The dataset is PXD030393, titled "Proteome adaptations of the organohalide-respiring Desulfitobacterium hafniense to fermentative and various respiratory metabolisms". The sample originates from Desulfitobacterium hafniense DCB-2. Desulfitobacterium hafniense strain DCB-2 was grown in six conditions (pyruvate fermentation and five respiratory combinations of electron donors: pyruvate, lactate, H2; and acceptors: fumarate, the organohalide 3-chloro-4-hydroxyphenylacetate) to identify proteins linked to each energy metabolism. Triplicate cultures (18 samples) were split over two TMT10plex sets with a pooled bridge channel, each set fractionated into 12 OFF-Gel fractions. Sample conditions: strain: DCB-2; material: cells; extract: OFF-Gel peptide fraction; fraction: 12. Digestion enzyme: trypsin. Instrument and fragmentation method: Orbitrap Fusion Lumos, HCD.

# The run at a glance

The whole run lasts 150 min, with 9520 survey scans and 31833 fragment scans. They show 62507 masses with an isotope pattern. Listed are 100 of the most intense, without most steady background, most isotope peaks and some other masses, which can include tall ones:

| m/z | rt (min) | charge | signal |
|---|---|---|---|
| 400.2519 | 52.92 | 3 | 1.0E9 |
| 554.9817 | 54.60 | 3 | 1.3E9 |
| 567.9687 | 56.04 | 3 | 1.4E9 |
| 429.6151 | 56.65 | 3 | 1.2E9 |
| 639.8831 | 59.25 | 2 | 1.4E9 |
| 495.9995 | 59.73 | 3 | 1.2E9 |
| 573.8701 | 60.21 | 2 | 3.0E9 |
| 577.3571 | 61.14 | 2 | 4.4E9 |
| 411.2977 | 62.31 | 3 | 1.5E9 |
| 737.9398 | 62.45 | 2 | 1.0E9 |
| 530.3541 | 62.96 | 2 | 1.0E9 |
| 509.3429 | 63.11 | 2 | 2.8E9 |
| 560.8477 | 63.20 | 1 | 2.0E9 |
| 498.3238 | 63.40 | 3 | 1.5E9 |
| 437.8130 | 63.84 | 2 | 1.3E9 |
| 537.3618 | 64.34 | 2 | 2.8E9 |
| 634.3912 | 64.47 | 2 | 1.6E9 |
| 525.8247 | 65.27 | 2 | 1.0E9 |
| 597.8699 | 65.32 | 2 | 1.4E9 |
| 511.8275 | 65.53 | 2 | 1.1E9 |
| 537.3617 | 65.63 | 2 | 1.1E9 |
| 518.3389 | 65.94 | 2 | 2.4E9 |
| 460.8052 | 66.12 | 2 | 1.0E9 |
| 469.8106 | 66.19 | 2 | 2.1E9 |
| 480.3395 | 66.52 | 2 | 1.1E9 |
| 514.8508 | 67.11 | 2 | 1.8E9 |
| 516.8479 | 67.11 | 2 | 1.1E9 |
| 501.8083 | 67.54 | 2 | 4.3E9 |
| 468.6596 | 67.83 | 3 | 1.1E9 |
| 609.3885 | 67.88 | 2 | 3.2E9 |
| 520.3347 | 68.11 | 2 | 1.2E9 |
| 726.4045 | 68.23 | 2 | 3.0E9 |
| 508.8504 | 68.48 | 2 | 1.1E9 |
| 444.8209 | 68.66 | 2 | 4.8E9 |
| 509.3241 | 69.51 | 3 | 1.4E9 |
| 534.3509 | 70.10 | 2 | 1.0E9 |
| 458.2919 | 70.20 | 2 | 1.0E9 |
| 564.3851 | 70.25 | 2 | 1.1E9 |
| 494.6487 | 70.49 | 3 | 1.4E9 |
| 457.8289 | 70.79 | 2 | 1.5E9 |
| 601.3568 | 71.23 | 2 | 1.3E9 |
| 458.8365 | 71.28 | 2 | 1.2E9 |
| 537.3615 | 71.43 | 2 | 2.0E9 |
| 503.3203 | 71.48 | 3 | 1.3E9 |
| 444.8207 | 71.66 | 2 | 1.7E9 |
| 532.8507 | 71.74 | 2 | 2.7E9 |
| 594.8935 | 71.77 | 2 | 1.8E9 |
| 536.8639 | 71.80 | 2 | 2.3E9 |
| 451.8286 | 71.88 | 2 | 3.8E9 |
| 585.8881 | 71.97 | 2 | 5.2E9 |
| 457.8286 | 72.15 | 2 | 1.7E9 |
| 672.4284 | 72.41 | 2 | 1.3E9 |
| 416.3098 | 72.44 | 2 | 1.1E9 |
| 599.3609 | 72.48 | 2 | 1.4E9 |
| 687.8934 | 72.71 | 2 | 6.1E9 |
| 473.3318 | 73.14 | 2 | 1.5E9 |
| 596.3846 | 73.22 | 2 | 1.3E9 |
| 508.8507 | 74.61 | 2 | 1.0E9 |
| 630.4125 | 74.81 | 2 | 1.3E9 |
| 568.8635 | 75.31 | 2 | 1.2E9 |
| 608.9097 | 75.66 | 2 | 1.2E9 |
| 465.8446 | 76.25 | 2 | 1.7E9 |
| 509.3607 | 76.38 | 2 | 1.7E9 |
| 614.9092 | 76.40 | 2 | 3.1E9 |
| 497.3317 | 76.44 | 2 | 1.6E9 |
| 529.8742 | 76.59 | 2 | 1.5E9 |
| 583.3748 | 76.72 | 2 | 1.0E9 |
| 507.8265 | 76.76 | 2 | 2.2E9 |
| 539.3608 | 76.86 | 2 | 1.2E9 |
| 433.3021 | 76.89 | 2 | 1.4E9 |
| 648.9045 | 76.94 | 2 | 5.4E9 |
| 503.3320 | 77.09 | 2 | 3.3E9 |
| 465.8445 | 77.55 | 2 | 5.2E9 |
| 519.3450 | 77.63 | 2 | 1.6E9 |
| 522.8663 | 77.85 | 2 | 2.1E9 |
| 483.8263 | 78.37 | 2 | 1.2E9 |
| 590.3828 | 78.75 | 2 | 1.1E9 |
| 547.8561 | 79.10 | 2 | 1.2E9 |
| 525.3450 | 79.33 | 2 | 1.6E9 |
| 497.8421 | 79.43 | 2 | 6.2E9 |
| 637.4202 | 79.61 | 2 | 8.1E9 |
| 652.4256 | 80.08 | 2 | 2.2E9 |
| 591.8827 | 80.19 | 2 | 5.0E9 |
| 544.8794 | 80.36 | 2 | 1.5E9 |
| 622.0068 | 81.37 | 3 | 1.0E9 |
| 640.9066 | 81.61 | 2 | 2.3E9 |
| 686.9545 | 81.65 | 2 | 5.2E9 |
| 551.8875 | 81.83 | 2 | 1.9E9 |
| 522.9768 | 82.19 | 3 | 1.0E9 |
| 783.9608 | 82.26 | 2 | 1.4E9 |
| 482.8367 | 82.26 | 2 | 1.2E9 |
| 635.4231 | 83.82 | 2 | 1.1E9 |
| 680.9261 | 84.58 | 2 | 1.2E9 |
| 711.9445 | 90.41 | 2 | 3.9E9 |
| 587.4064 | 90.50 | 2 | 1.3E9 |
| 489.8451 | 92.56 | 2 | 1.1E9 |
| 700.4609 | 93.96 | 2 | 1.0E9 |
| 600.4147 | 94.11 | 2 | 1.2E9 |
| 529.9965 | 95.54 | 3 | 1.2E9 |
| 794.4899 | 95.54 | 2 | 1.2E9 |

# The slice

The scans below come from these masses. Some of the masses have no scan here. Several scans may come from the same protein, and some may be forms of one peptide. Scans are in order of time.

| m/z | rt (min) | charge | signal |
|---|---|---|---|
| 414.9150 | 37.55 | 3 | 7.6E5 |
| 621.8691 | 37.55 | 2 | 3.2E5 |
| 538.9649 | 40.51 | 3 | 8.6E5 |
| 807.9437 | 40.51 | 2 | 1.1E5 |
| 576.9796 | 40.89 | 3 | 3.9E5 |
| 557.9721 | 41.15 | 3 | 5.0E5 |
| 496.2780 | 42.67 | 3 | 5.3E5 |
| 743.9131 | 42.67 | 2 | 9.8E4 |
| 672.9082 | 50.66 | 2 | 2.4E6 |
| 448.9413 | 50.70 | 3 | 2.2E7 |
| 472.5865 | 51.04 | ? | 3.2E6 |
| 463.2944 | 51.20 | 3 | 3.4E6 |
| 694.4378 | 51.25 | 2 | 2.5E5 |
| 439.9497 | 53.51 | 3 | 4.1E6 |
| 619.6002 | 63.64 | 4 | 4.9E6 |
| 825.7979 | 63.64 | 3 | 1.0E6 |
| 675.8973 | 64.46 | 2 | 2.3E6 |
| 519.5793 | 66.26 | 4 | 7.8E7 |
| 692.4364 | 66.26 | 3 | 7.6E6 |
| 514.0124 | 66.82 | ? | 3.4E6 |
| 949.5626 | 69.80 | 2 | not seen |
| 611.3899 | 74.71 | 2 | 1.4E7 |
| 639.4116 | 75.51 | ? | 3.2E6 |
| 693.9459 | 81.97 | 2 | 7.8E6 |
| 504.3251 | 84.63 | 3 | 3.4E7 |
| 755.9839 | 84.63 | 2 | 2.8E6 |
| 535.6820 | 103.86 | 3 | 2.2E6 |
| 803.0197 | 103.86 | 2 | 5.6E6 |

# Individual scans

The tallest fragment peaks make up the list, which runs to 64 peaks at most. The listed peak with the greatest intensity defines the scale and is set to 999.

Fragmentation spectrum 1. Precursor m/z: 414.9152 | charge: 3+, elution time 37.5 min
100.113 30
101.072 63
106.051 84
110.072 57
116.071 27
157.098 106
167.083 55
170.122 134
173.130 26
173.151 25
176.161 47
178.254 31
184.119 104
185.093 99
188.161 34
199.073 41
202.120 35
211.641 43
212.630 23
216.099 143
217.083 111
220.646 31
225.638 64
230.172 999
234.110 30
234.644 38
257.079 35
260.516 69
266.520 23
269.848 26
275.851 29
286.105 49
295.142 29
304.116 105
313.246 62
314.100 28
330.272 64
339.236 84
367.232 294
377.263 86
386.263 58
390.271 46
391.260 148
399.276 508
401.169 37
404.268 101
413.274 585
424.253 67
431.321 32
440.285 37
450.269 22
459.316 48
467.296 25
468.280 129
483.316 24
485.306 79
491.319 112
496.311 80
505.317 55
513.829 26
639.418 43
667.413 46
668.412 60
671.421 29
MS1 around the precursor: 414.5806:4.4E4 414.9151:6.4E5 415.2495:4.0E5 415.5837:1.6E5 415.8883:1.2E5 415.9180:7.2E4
Identified fragments: Imm-Q 101.07, y(1) 106.05, Imm-H 110.07, b(1)^2 184.12, y(2)-H2O 216.10, y(2)-NH3 217.08, b(2)-H2O^2 225.64, cleaved tag 230.17, y(2) 234.11, b(2)^2 234.64, y(3)-NH3 304.12, a(1) 339.24, b(1) 367.23, y(4)-NH3 401.17, b(3)-H2O^2 404.27, b(3)^2 413.27, a(2) 440.29, b(2)-H2O 450.27, b(2) 468.28, b(5)-H2O^2 496.31, b(5)^2 505.32
First choice: (tmt)-HTK(tmt)PSQS (90%)

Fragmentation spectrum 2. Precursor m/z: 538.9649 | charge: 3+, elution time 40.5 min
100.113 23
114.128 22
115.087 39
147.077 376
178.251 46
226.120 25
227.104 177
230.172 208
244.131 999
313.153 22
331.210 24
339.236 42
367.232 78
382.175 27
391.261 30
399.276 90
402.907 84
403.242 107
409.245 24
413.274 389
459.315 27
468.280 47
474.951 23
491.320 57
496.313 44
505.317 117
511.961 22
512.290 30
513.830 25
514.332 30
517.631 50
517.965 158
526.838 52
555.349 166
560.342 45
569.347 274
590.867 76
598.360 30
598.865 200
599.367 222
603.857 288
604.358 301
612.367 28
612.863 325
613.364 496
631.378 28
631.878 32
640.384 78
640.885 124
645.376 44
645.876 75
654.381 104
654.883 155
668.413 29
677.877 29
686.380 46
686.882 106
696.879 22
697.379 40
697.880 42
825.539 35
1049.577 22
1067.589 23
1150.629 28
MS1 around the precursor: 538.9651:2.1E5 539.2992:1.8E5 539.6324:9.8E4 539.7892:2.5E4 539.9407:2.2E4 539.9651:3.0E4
Against scan 1, the neutral mass is about 372.15 Da heavier. Recurring here: scan 1's b(1), b(2), b(3)^2 and b(5)^2.
Identified fragments: y(1) 147.08, y(2)-H2O 226.12, y(2)-NH3 227.10, cleaved tag 230.17, y(2) 244.13, internal PSQ 313.15, a(1) 339.24, b(1) 367.23, b(3)^2 413.27, internal TK(tmt) 459.32, b(2) 468.28, b(5)-H2O^2 496.31, b(5)^2 505.32, precursor-CH4SO^3 517.63, b(6)-H2O^2 560.34, b(6)^2 569.35, b(7)-H2O^2 603.86, b(7)-H2O^2 13C 604.36, b(7)^2 612.86, b(8)^2 686.38, b(3) 825.54
First choice: (tmt)-HTK(tmt)PSQSM(ox)PQ (99%)

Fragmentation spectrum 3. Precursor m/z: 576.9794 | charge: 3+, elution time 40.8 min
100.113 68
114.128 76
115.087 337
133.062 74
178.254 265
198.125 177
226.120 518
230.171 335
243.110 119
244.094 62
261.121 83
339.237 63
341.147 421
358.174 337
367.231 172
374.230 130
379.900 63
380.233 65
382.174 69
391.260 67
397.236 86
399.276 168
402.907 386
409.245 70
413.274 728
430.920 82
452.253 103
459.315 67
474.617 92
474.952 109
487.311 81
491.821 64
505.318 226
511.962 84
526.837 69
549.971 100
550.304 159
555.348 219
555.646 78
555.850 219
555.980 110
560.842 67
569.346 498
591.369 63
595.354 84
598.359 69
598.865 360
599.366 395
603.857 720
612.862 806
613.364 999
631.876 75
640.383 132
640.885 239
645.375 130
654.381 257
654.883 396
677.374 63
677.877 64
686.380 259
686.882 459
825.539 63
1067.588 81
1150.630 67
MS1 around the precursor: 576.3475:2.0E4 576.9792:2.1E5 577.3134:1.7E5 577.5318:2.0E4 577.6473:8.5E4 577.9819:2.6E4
Relative to scan 2, this peptide measures about 114.04 Da heavier. The peaks in common include that scan's b(1), b(3), b(3)^2, b(5)^2, b(6)^2, b(7)^2 and b(8)^2. Moved by the same mass: that scan's y(1) to 261.12 (y(3) here), y(2) to 358.17 (y(4) here).
Identified fragments: y(2) 133.06, cleaved tag 230.17, y(3)-H2O 243.11, y(3)-NH3 244.09, y(3) 261.12, a(1) 339.24, y(4)-NH3 341.15, y(4) 358.17, b(1) 367.23, b(3)^2 413.27, b(5)^2 505.32, precursor-CH4SO^3 555.65, precursor-CH4SO^3 13C 555.98, b(6)^2 569.35, b(7)-H2O^2 603.86, b(7)^2 612.86, b(7)^2 13C 613.36, b(8)-H2O^2 677.37, b(8)-H2O^2 13C 677.88, b(8)^2 686.38, b(3) 825.54
First choice: (tmt)-HTK(tmt)PSQSM(ox)PQGG (99%)

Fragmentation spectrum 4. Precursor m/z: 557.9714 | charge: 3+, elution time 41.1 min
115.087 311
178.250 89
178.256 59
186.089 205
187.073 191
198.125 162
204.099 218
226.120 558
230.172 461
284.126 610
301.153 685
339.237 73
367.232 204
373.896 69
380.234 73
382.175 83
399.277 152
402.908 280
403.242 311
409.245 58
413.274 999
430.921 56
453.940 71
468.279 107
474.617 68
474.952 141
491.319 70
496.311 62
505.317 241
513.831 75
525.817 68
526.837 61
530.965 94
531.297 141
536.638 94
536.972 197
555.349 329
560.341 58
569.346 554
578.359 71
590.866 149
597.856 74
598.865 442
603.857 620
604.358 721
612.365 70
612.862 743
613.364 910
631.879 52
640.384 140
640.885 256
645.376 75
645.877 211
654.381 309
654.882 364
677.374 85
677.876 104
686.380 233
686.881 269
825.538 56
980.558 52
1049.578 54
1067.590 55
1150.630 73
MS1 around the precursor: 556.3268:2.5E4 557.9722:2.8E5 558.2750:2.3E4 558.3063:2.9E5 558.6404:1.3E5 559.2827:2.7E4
Against scan 2, this peptide measures about 57.02 Da heavier. Shared peaks include scan 2's b(1), b(2), b(3), b(3)^2, b(5)^2, b(6)^2, b(7)^2 and b(8)^2. Shifted by that mass: scan 2's y(1) to 204.10 (y(2) here), y(2) to 301.15 (y(3) here).
Identified fragments: y(2)-H2O 186.09, y(2)-NH3 187.07, internal PQ-CO 198.13, y(2) 204.10, internal PQ 226.12, cleaved tag 230.17, y(3)-NH3 284.13, y(3) 301.15, a(1) 339.24, b(1) 367.23, b(3)^2 413.27, b(2) 468.28, b(5)-H2O^2 496.31, b(5)^2 505.32, precursor-CH4SO^3 536.64, b(6)-H2O^2 560.34, b(6)^2 569.35, b(7)-H2O^2 603.86, b(7)-H2O^2 13C 604.36, b(7)^2 612.86, b(7)^2 13C 613.36, b(8)-H2O^2 677.37, b(8)-H2O^2 13C 677.88, b(8)^2 686.38, b(8)^2 13C 686.88, b(3) 825.54
First choice: (tmt)-HTK(tmt)PSQSM(ox)PQG (99%)

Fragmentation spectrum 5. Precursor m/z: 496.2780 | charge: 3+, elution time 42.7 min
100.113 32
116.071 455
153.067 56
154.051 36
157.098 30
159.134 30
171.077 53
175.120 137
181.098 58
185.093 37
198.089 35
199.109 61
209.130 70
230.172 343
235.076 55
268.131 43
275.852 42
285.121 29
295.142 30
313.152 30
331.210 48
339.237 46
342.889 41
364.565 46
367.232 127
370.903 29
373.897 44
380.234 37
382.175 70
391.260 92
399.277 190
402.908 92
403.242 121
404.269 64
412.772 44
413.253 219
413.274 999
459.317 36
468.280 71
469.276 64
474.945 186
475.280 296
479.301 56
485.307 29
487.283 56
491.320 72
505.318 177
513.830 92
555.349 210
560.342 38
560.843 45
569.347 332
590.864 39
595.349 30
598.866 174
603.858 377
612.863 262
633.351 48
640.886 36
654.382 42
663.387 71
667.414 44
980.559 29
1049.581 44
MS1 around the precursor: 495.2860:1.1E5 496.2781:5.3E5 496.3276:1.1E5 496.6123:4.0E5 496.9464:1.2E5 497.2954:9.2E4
Compared with scan 2, the neutral mass is about 128.06 Da lighter. Recurring here: that scan's b(1), b(2), b(3)^2, b(5)^2, b(6)^2 and b(7)^2. Shifted by that mass: that scan's y(2) to 116.07 (y(1) here).
Identified fragments: y(1) 116.07, internal PS-CO 157.10, internal PS 185.09, y(2)-CH4SO 199.11, cleaved tag 230.17, internal SM(ox) 235.08, internal PSQ-H2O 295.14, internal PSQ 313.15, a(1) 339.24, b(1) 367.23, b(3)-H2O^2 404.27, b(3)^2 413.27, internal TK(tmt) 459.32, b(2) 468.28, precursor-CH4SO^3 474.95, precursor-CH4SO^3 13C 475.28, b(5)^2 505.32, b(6)-H2O^2 560.34, b(6)-H2O^2 13C 560.84, b(6)^2 569.35, b(7)-H2O^2 603.86, b(7)^2 612.86
First choice: (tmt)-HTK(tmt)PSQSM(ox)P (98%)

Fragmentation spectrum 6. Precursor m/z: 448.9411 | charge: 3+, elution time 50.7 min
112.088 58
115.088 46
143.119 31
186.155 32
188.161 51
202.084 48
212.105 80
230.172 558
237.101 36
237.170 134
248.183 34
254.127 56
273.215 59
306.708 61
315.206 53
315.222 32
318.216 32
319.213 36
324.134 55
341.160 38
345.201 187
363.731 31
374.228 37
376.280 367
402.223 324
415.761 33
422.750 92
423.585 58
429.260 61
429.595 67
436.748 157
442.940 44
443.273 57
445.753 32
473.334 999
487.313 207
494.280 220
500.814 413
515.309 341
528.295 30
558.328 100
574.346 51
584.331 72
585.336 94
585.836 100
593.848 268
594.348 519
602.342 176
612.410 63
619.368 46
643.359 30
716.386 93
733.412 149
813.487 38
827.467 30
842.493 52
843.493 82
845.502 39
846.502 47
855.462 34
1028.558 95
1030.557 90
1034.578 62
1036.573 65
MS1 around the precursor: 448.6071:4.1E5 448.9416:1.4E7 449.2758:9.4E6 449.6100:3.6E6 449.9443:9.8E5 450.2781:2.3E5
Identified fragments: Imm-R-NH3 112.09, internal SN 202.08, cleaved tag 230.17, y(2)^2 237.17, y(3)-NH3^2 306.71, y(6)^3 315.21, y(3)^2 315.22, b(1) 345.20, y(4)-NH3^2 363.73, a(2) 374.23, y(1) 376.28, b(2) 402.22, y(5)^2 415.76, b(6)^2 436.75, precursor-H2O^3 442.94, precursor-NH3^3 443.27, y(2) 473.33, a(3) 487.31, y(7)^2 500.81, b(3) 515.31, a(4) 574.35, b(4)-H2O 584.33, b(4) 602.34, y(3)-NH3 612.41, b(5) 716.39, y(5)-NH3 813.49, b(6)-NH3 855.46
First choice: (tmt)-DGLSNRPK(tmt) (99%)

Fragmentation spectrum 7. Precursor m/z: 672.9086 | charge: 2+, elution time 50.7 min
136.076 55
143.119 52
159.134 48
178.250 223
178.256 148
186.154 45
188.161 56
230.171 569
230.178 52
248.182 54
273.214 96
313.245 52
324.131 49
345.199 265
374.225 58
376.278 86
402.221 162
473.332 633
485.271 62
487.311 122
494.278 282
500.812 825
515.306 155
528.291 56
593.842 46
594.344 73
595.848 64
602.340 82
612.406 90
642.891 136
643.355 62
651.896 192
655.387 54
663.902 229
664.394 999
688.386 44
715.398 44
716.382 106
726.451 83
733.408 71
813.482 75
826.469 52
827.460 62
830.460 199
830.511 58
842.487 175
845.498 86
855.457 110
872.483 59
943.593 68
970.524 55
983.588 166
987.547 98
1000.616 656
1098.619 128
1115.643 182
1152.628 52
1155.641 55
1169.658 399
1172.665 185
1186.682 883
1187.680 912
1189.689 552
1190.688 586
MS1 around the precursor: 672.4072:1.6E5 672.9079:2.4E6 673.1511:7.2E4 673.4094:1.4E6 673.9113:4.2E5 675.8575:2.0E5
The same neutral mass as scan 6, at another charge and at about the same time. Recurring here: that scan's b(1), b(2), b(3), b(4), b(5), y(1), y(2) and y(7)^2.
Identified fragments: cleaved tag 230.17, b(1) 345.20, a(2) 374.23, y(1) 376.28, b(2) 402.22, y(2) 473.33, b(7)^2 485.27, a(3) 487.31, y(7)^2 500.81, b(3) 515.31, b(4) 602.34, y(3)-NH3 612.41, precursor-H2O^2 663.90, precursor-NH3^2 664.39, a(5) 688.39, b(5) 716.38, y(4)-NH3 726.45, y(5)-NH3 813.48, y(5) 830.51, b(6)-NH3 855.46, b(6) 872.48, y(6) 943.59, y(7)-NH3 983.59, y(7) 1000.62
First choice: (tmt)-DGLSNRPK(tmt) (99%)

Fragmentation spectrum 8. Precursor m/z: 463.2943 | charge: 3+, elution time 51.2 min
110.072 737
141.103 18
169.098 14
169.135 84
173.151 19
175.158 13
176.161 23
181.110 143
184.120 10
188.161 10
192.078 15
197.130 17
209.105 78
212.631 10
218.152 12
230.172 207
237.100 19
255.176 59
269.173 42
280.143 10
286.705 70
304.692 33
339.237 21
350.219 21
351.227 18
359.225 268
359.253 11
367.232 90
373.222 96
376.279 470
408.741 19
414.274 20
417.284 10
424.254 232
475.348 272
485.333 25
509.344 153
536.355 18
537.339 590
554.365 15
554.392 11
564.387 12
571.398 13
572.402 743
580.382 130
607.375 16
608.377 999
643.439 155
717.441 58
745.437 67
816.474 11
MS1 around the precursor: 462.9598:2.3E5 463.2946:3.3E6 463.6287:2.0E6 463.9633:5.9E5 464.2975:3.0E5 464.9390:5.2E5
Identified fragments: Imm-H 110.07, internal AP-CO 141.10, internal AP 169.10, internal PV-CO 169.14, internal AH-CO 181.11, b(1)^2 184.12, internal PV 197.13, internal AH 209.11, b(2)^2 212.63, cleaved tag 230.17, b(3)^2 269.17, internal AHA 280.14, y(3)^2 286.71, b(4)^2 304.69, a(1) 339.24, y(1)-NH3 359.25, b(1) 367.23, b(5)^2 373.22, y(1) 376.28, b(6)^2 408.74, b(2) 424.25, y(2) 475.35, a(3) 509.34, b(3) 537.34, y(3)-H2O 554.39, y(3) 572.40, a(4) 580.38, b(4) 608.38, y(4) 643.44, a(5) 717.44, b(5) 745.44, b(6) 816.47
First choice: (tmt)-HGLAHAPVK(tmt) (99%)

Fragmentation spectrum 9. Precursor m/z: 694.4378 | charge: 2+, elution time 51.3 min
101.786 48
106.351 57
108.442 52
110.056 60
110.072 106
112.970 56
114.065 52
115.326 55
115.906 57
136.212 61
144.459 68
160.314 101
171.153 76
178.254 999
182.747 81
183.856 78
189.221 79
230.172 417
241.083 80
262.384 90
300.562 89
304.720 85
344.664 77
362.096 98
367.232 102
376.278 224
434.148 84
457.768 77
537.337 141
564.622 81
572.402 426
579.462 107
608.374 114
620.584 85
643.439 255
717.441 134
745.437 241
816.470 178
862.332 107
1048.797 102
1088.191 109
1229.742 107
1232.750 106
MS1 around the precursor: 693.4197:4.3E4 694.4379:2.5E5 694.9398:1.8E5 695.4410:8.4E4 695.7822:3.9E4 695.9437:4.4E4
The same neutral mass as scan 8, at another charge and at about the same time. Recurring here: that scan's b(1), b(3), b(4), b(5), b(6), y(1), y(3) and y(4).
Identified fragments: Imm-H 110.07, cleaved tag 230.17, b(1) 367.23, y(1) 376.28, b(3) 537.34, y(3) 572.40, b(4) 608.37, y(4) 643.44, a(5) 717.44, b(5) 745.44, b(6) 816.47
First choice: (tmt)-HGLAHAPVK(tmt) (99%)

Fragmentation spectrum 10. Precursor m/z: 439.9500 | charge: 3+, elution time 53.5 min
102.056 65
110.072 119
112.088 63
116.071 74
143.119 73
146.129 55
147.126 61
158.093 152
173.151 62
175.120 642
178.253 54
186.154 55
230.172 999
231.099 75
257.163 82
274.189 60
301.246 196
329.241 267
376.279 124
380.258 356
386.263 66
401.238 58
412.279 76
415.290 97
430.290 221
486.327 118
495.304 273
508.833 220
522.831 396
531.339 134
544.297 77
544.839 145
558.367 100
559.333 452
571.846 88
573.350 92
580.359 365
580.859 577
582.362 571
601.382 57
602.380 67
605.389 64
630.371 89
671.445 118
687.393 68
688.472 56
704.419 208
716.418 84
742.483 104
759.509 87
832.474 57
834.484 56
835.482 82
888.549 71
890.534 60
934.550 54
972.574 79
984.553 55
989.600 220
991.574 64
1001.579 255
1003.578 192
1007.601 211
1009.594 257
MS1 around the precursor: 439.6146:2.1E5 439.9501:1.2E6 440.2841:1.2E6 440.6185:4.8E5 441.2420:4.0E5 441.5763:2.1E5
Identified fragments: Imm-E 102.06, Imm-R-NH3 112.09, y(1)-NH3 158.09, y(1) 175.12, cleaved tag 230.17, internal TE 231.10, y(2)-NH3 257.16, y(2) 274.19, a(1) 301.25, b(1) 329.24, y(5)^2 380.26, b(2)-H2O 412.28, internal GK(tmt) 415.29, b(2) 430.29, internal AGK(tmt) 486.33, y(7)^2 495.30, b(6)^2 522.83, a(3) 531.34, b(3) 559.33, a(4) 602.38, b(4) 630.37, y(4)-NH3 671.45, b(5) 687.39, y(4) 688.47, y(5)-NH3 742.48, y(5) 759.51, y(6) 888.55, y(7)-NH3 972.57, y(7) 989.60
First choice: (tmt)-VTEAGK(tmt)VR (99%)

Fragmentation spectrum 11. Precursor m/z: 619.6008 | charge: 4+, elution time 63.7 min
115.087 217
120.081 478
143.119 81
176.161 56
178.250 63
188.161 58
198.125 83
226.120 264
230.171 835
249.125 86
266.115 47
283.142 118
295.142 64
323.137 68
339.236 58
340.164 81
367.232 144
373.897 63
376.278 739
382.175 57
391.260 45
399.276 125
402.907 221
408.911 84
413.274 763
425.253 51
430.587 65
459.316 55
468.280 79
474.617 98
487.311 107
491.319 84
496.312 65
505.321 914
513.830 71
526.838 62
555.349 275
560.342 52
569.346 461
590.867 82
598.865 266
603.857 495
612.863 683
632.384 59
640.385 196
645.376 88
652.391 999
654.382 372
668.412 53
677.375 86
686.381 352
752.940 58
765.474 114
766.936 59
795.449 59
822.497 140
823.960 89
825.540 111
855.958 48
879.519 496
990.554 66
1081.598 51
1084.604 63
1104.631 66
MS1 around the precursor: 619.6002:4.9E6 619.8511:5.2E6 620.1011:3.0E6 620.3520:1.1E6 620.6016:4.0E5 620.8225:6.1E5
Compared with scan 3, this peptide measures about 746.46 Da heavier. Recurring here: scan 3's b(1), b(3), b(3)^2, b(6)^2, b(7)^2 and b(8)^2. Shifted by that mass: that scan's y(2) to 879.52 (y(6) here), y(4) to 1104.63 (y(8) here).
Identified fragments: Imm-F 120.08, internal PQ-CO 198.13, internal PQ 226.12, cleaved tag 230.17, internal PQG 283.14, a(1) 339.24, internal PQGG 340.16, b(1) 367.23, y(1) 376.28, b(7)^3 408.91, b(3)^2 413.27, internal TK(tmt) 459.32, b(2) 468.28, y(2)-H2O 487.31, b(5)-H2O^2 496.31, y(2) 505.32, b(6)-H2O^2 560.34, b(6)^2 569.35, b(7)-H2O^2 603.86, b(7)^2 612.86, y(3) 652.39, b(8)-H2O^2 677.38, b(8)^2 686.38, y(4) 765.47, y(5) 822.50, b(3) 825.54, b(12)^2 855.96, y(6) 879.52, y(7)-NH3 990.55, y(8) 1104.63
First choice: (tmt)-HTK(tmt)PSQSM(ox)PQGGIFEK(tmt) (99%)

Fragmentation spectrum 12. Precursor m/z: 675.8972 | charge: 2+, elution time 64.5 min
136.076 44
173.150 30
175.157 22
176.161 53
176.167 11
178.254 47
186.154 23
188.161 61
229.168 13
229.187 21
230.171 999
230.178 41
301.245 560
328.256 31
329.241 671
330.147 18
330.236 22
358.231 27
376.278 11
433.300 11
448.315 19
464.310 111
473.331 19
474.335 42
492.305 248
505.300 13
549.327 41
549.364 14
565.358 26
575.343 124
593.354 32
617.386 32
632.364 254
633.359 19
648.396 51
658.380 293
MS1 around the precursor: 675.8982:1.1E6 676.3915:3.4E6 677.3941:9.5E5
Identified fragments: cleaved tag 230.17, a(1) 330.24, b(1) 358.23, y(1) 376.28, y(2) 433.30, b(2) 505.30, y(4) 617.39, b(3) 633.36
First choice: (tmt)-QFQTPSGK(tmt) (90%)

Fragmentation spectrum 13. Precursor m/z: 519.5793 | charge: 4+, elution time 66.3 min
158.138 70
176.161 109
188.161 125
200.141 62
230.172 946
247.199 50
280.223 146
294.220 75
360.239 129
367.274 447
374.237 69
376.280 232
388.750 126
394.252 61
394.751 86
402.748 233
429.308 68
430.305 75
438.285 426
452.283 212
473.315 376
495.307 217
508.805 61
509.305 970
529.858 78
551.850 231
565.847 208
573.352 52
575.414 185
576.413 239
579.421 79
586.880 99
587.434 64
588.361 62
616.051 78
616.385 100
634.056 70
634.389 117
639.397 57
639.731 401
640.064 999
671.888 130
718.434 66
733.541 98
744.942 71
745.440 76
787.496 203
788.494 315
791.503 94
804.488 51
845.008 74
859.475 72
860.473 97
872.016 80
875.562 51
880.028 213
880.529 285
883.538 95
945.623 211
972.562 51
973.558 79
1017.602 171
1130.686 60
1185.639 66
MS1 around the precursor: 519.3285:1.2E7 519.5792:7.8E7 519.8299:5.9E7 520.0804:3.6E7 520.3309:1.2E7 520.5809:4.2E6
Identified fragments: cleaved tag 230.17, b(1)^2 294.22, y(2)^2 367.27, b(2)^2 374.24, y(1) 376.28, b(3)^2 402.75, b(4)^2 452.28, y(4)^2 473.32, b(5)^2 509.31, y(5)^2 529.86, b(6)^2 565.85, y(6)^2 586.88, b(1) 587.43, b(8)^2 671.89, y(2) 733.54, y(9)^2 744.94, y(9)^2 13C 745.44, b(3) 804.49, y(4) 945.62, b(5) 1017.60, b(6) 1130.69
First choice: (tmt)-K(tmt)C(cam)GVNLPDK(tmt)K(tmt) (99%)

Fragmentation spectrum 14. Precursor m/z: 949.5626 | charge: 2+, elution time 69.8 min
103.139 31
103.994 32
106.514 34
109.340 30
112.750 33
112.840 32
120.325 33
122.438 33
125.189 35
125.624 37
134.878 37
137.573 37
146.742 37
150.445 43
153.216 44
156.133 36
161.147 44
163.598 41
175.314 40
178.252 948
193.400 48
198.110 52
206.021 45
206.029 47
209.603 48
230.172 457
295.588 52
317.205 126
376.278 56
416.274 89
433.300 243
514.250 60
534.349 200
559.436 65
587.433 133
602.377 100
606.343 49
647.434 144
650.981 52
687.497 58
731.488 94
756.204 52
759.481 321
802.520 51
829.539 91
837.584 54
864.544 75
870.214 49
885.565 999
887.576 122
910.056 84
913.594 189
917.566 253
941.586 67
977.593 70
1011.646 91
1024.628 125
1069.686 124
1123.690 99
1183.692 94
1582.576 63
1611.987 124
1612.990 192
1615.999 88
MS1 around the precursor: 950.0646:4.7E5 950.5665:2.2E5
Identified fragments: cleaved tag 230.17, y(1) 376.28, y(2)-NH3 416.27, y(2) 433.30, y(3) 534.35, a(1) 559.44, b(1) 587.43, y(4) 647.43, a(3) 731.49, b(3) 759.48, y(6)-CH4SO 829.54, precursor-CH4SO^2 917.57, b(5)-CH4SO 941.59
First choice: (tmt)-K(tmt)GDM(ox)VM(ox)VITGK(tmt) (99%)

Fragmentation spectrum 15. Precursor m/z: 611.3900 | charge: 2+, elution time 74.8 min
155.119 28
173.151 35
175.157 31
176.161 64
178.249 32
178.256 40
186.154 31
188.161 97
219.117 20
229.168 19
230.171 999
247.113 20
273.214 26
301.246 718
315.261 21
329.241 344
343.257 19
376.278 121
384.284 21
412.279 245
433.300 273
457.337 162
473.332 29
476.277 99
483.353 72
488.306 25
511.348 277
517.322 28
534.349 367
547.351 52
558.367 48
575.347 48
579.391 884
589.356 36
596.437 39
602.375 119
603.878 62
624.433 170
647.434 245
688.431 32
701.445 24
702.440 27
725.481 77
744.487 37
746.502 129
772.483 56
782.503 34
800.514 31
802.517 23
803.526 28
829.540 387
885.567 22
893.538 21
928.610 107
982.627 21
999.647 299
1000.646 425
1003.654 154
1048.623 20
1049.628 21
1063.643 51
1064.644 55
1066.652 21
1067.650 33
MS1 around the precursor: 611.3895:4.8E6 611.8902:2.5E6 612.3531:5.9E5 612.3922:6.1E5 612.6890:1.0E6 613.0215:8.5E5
Against scan 14, this peptide measures about 676.35 Da lighter. The peaks in common include that scan's y(1), y(2), y(3) and y(4).
Identified fragments: cleaved tag 230.17, a(1) 301.25, b(1) 329.24, y(1) 376.28, b(2)-CH4SO 412.28, y(2) 433.30, b(2) 476.28, b(3)-CH4SO 511.35, y(3)-NH3 517.32, y(3) 534.35, a(3) 547.35, b(3) 575.35, precursor-CH4SO^2 579.39, b(4)-CH4SO 624.43, y(4) 647.43, b(4) 688.43, b(5)-CH4SO 725.48, y(5) 746.50, b(6)-CH4SO 782.50, y(6)-CH4SO 829.54, y(6) 893.54
First choice: (tmt)-VM(ox)VITGK(tmt) (99%)

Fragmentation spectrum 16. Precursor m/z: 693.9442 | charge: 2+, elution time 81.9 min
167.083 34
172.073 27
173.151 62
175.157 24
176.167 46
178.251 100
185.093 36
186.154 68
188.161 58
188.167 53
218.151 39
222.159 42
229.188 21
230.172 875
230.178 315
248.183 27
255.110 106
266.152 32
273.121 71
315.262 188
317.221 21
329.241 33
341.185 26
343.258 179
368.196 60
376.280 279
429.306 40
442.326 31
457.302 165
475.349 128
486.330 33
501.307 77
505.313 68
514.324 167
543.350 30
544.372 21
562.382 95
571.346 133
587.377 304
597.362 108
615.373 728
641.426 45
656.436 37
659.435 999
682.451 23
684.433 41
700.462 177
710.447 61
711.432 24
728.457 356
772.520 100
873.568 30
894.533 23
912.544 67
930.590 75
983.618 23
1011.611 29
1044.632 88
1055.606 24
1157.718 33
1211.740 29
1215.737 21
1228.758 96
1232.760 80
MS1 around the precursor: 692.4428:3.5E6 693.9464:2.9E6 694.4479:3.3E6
Identified fragments: internal PS-H2O 167.08, internal NG 172.07, internal PS 185.09, cleaved tag 230.17, internal NGT-H2O 255.11, internal NGT 273.12, a(1) 315.26, b(1) 343.26, y(1) 376.28, a(2) 429.31, b(2) 457.30, y(2) 475.35, a(3) 486.33, b(3) 514.32, y(3)-H2O 544.37, y(3) 562.38, a(4) 587.38, b(4)-H2O 597.36, b(4) 615.37, y(4)-H2O 641.43, y(4) 659.44, a(5) 700.46, b(5)-H2O 710.45, b(5)-NH3 711.43, b(5) 728.46, y(5) 772.52, y(6) 873.57, b(7)-H2O 894.53, b(7) 912.54, y(7) 930.59, a(8) 983.62, b(8) 1011.61, y(8) 1044.63
First choice: (tmt)-INGTIPSVK(tmt) (99%)

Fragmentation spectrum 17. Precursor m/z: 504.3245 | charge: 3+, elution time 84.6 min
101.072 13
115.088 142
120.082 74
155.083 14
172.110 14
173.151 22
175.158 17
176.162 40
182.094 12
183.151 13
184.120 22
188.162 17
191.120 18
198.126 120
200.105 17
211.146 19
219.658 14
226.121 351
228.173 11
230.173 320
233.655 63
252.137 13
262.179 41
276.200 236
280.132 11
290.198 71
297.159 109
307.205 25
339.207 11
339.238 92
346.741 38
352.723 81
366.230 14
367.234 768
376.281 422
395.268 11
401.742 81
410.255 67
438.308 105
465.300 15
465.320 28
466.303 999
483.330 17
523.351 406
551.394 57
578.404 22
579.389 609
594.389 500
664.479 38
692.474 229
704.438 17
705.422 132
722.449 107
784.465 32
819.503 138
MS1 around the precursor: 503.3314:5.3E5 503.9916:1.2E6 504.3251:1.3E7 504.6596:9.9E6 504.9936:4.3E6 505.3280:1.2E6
Identified fragments: Imm-Q 101.07, Imm-F 120.08, internal QA-CO 172.11, internal LP-CO 183.15, b(1)^2 184.12, internal PQ-CO 198.13, internal QA 200.11, internal LP 211.15, internal PQ 226.12, cleaved tag 230.17, b(2)^2 233.66, y(2)^2 262.18, b(3)^2 290.20, internal PQA 297.16, internal LPQ 339.21, a(1) 339.24, b(4)^2 346.74, b(1) 367.23, y(1) 376.28, b(5)^2 395.27, y(5)-NH3^2 401.74, y(5)^2 410.26, a(2) 438.31, b(2) 466.30, y(2) 523.35, a(3) 551.39, b(3) 579.39, y(3) 594.39, a(4) 664.48, b(4) 692.47, y(4)-H2O 704.44, y(4)-NH3 705.42, y(4) 722.45, y(5) 819.50
First choice: (tmt)-HVILPQAFK(tmt) (99%)

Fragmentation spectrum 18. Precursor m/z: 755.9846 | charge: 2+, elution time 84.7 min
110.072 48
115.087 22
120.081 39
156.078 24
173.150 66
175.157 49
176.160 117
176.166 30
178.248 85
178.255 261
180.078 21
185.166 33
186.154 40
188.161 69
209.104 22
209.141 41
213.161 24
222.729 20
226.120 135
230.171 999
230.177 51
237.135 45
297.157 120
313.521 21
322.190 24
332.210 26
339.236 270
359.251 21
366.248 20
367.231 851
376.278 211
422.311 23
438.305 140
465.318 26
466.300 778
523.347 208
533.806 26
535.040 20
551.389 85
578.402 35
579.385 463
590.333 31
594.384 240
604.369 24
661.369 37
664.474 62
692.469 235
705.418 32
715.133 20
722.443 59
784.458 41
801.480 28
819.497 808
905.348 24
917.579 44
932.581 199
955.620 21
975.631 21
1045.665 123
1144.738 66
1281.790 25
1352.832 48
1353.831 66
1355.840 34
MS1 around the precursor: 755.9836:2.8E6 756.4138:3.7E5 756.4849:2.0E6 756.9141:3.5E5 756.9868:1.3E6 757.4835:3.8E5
The same neutral mass as scan 17, at another charge and at about the same time. The peaks in common include scan 17's b(2), b(3), b(4), y(1), y(2), y(3), y(4) and y(5).
Identified fragments: Imm-H 110.07, Imm-F 120.08, internal VI-CO 185.17, internal VI 213.16, internal PQ 226.12, cleaved tag 230.17, internal PQA 297.16, a(1) 339.24, y(1)-NH3 359.25, b(1) 367.23, y(1) 376.28, a(2) 438.31, b(2) 466.30, y(2) 523.35, a(3) 551.39, b(3) 579.39, y(3) 594.38, a(4) 664.47, b(4) 692.47, y(4)-NH3 705.42, y(4) 722.44, y(5) 819.50, b(6) 917.58, y(6) 932.58, y(7) 1045.67, y(8) 1144.74
First choice: (tmt)-HVILPQAFK(tmt) (99%)

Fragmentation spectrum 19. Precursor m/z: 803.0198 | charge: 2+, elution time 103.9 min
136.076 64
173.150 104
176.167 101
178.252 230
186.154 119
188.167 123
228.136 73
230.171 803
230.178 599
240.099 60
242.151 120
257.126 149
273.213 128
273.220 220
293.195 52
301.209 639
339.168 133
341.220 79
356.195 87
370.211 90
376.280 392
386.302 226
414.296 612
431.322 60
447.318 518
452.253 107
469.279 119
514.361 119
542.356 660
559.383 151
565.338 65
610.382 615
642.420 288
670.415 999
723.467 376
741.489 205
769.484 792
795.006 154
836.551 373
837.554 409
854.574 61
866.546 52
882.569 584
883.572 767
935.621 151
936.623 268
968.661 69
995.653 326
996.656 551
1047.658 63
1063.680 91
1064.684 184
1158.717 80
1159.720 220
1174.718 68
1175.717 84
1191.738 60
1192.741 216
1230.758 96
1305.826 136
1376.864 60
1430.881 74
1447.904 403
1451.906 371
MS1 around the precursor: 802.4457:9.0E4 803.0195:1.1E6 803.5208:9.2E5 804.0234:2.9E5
Identified fragments: Imm-Y 136.08, internal QV 228.14, cleaved tag 230.17, internal IQ 242.15, internal QQ 257.13, a(1) 273.21, b(1) 301.21, internal QVL 341.22, internal QQV 356.20, internal IQQ 370.21, y(1) 376.28, a(2) 386.30, b(2) 414.30, y(2) 447.32, internal IQQV 469.28, a(3) 514.36, b(3) 542.36, y(3) 610.38, a(4) 642.42, b(4) 670.42, y(4) 723.47, a(5) 741.49, b(5) 769.48, y(5) 836.55, a(6) 854.57, b(6) 882.57, y(6) 935.62, b(7) 995.65, y(7) 1063.68, b(8) 1158.72, y(8)-NH3 1174.72, y(8)-NH3 13C 1175.72, y(8) 1191.74
First choice: (tmt)-AIQQVLLYAK(tmt) (99%)

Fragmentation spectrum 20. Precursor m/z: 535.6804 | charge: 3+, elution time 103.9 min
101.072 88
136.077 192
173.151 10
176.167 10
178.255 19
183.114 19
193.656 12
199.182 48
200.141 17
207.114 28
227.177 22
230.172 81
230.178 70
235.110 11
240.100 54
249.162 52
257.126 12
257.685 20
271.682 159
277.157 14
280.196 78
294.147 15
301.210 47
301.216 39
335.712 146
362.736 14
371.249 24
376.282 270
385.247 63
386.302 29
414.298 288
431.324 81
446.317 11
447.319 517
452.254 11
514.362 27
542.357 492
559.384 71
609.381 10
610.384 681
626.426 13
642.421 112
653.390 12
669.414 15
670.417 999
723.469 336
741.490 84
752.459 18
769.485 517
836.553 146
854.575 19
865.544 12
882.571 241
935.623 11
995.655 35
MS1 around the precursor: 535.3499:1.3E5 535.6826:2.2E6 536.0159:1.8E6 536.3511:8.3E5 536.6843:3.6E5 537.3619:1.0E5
Same neutral mass as scan 19, at another charge and at about the same time. Recurring here: scan 19's b(6), b(7), y(1), y(2), y(3), y(4), y(5) and y(6).
Identified fragments: Imm-Q 101.07, Imm-Y 136.08, internal LL-CO 199.18, internal YA-CO 207.11, internal LL 227.18, cleaved tag 230.17, internal YA 235.11, internal LY-CO 249.16, internal QQ 257.13, internal LY 277.16, b(1) 301.21, y(1) 376.28, a(2) 386.30, b(2) 414.30, y(2) 447.32, a(3) 514.36, b(3) 542.36, y(3) 610.38, a(4) 642.42, b(4)-NH3 653.39, b(4) 670.42, y(4) 723.47, a(5) 741.49, b(5)-NH3 752.46, b(5) 769.49, y(5) 836.55, a(6) 854.58, b(6)-NH3 865.54, b(6) 882.57, y(6) 935.62, b(7) 995.66
First choice: (tmt)-AIQQVLLYAK(tmt) (99%)

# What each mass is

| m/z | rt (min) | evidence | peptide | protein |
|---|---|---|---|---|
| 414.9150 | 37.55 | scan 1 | (tmt)-HTK(tmt)PSQS | rplX |
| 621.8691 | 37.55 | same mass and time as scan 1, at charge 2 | (tmt)-HTK(tmt)PSQS | rplX |
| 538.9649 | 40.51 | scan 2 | (tmt)-HTK(tmt)PSQSM(ox)PQ | rplX |
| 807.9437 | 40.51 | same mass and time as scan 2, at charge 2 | (tmt)-HTK(tmt)PSQSM(ox)PQ | rplX |
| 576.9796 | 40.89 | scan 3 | (tmt)-HTK(tmt)PSQSM(ox)PQGG | rplX |
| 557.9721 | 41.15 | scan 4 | (tmt)-HTK(tmt)PSQSM(ox)PQG | rplX |
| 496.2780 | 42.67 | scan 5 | (tmt)-HTK(tmt)PSQSM(ox)P | rplX |
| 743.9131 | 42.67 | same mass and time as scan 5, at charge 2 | (tmt)-HTK(tmt)PSQSM(ox)P | rplX |
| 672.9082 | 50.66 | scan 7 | (tmt)-DGLSNRPK(tmt) | Polynucleotide adenylyltransferase region (B8FPL4) |
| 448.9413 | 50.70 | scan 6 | (tmt)-DGLSNRPK(tmt) | Polynucleotide adenylyltransferase region (B8FPL4) |
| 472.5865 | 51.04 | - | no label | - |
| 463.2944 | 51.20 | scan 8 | (tmt)-HGLAHAPVK(tmt) | Polynucleotide adenylyltransferase region (B8FPL4) |
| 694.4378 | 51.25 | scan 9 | (tmt)-HGLAHAPVK(tmt) | Polynucleotide adenylyltransferase region (B8FPL4) |
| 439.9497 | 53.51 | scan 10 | (tmt)-VTEAGK(tmt)VR | a variant or close relative of rplX |
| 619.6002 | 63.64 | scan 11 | (tmt)-HTK(tmt)PSQSM(ox)PQGGIFEK(tmt) | rplX |
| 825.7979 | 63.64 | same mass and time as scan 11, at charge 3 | (tmt)-HTK(tmt)PSQSM(ox)PQGGIFEK(tmt) | rplX |
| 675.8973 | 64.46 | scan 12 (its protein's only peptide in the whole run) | (tmt)-QFQTPSGK(tmt) | Nitrate reductase (B8FUX1) (rests on one peptide) |
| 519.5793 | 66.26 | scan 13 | (tmt)-K(tmt)C(cam)GVNLPDK(tmt)K(tmt) | rplX |
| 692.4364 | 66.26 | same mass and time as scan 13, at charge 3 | (tmt)-K(tmt)C(cam)GVNLPDK(tmt)K(tmt) | rplX |
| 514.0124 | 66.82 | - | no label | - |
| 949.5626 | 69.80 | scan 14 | (tmt)-K(tmt)GDM(ox)VM(ox)VITGK(tmt) | rplX |
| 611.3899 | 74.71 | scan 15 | (tmt)-VM(ox)VITGK(tmt) | rplX |
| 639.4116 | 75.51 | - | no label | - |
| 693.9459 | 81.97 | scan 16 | (tmt)-INGTIPSVK(tmt) | Dihydropteroate synthase DHPS (B8FW00) |
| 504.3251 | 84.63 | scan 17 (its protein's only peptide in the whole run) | (tmt)-HVILPQAFK(tmt) | Polar amino acid ABC transporter, inner membrane subunit (B8FYZ4) (rests on one peptide) |
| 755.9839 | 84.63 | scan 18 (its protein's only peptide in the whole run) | (tmt)-HVILPQAFK(tmt) | Polar amino acid ABC transporter, inner membrane subunit (B8FYZ4) (rests on one peptide) |
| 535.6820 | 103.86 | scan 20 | (tmt)-AIQQVLLYAK(tmt) | Dihydropteroate synthase DHPS (B8FW00) |
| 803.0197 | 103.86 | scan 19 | (tmt)-AIQQVLLYAK(tmt) | Dihydropteroate synthase DHPS (B8FW00) |

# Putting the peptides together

- Scans 1, 2, 3, 4, 5, 10, 11, 13, 14 and 15: 10 peptides of Large ribosomal subunit protein uL24 (rplX, Q250M1) or of its close relatives.
- Scans 6, 7, 8 and 9: 2 peptides of Polynucleotide adenylyltransferase region (Dhaf_3428, B8FPL4). These scans cover residues 362-370 and 859-866 of its 873 residues.
- Scans 16, 19 and 20: 2 peptides of Dihydropteroate synthase DHPS (Dhaf_0722, B8FW00). These scans cover residues 8-16 and 81-90 of its 269 residues.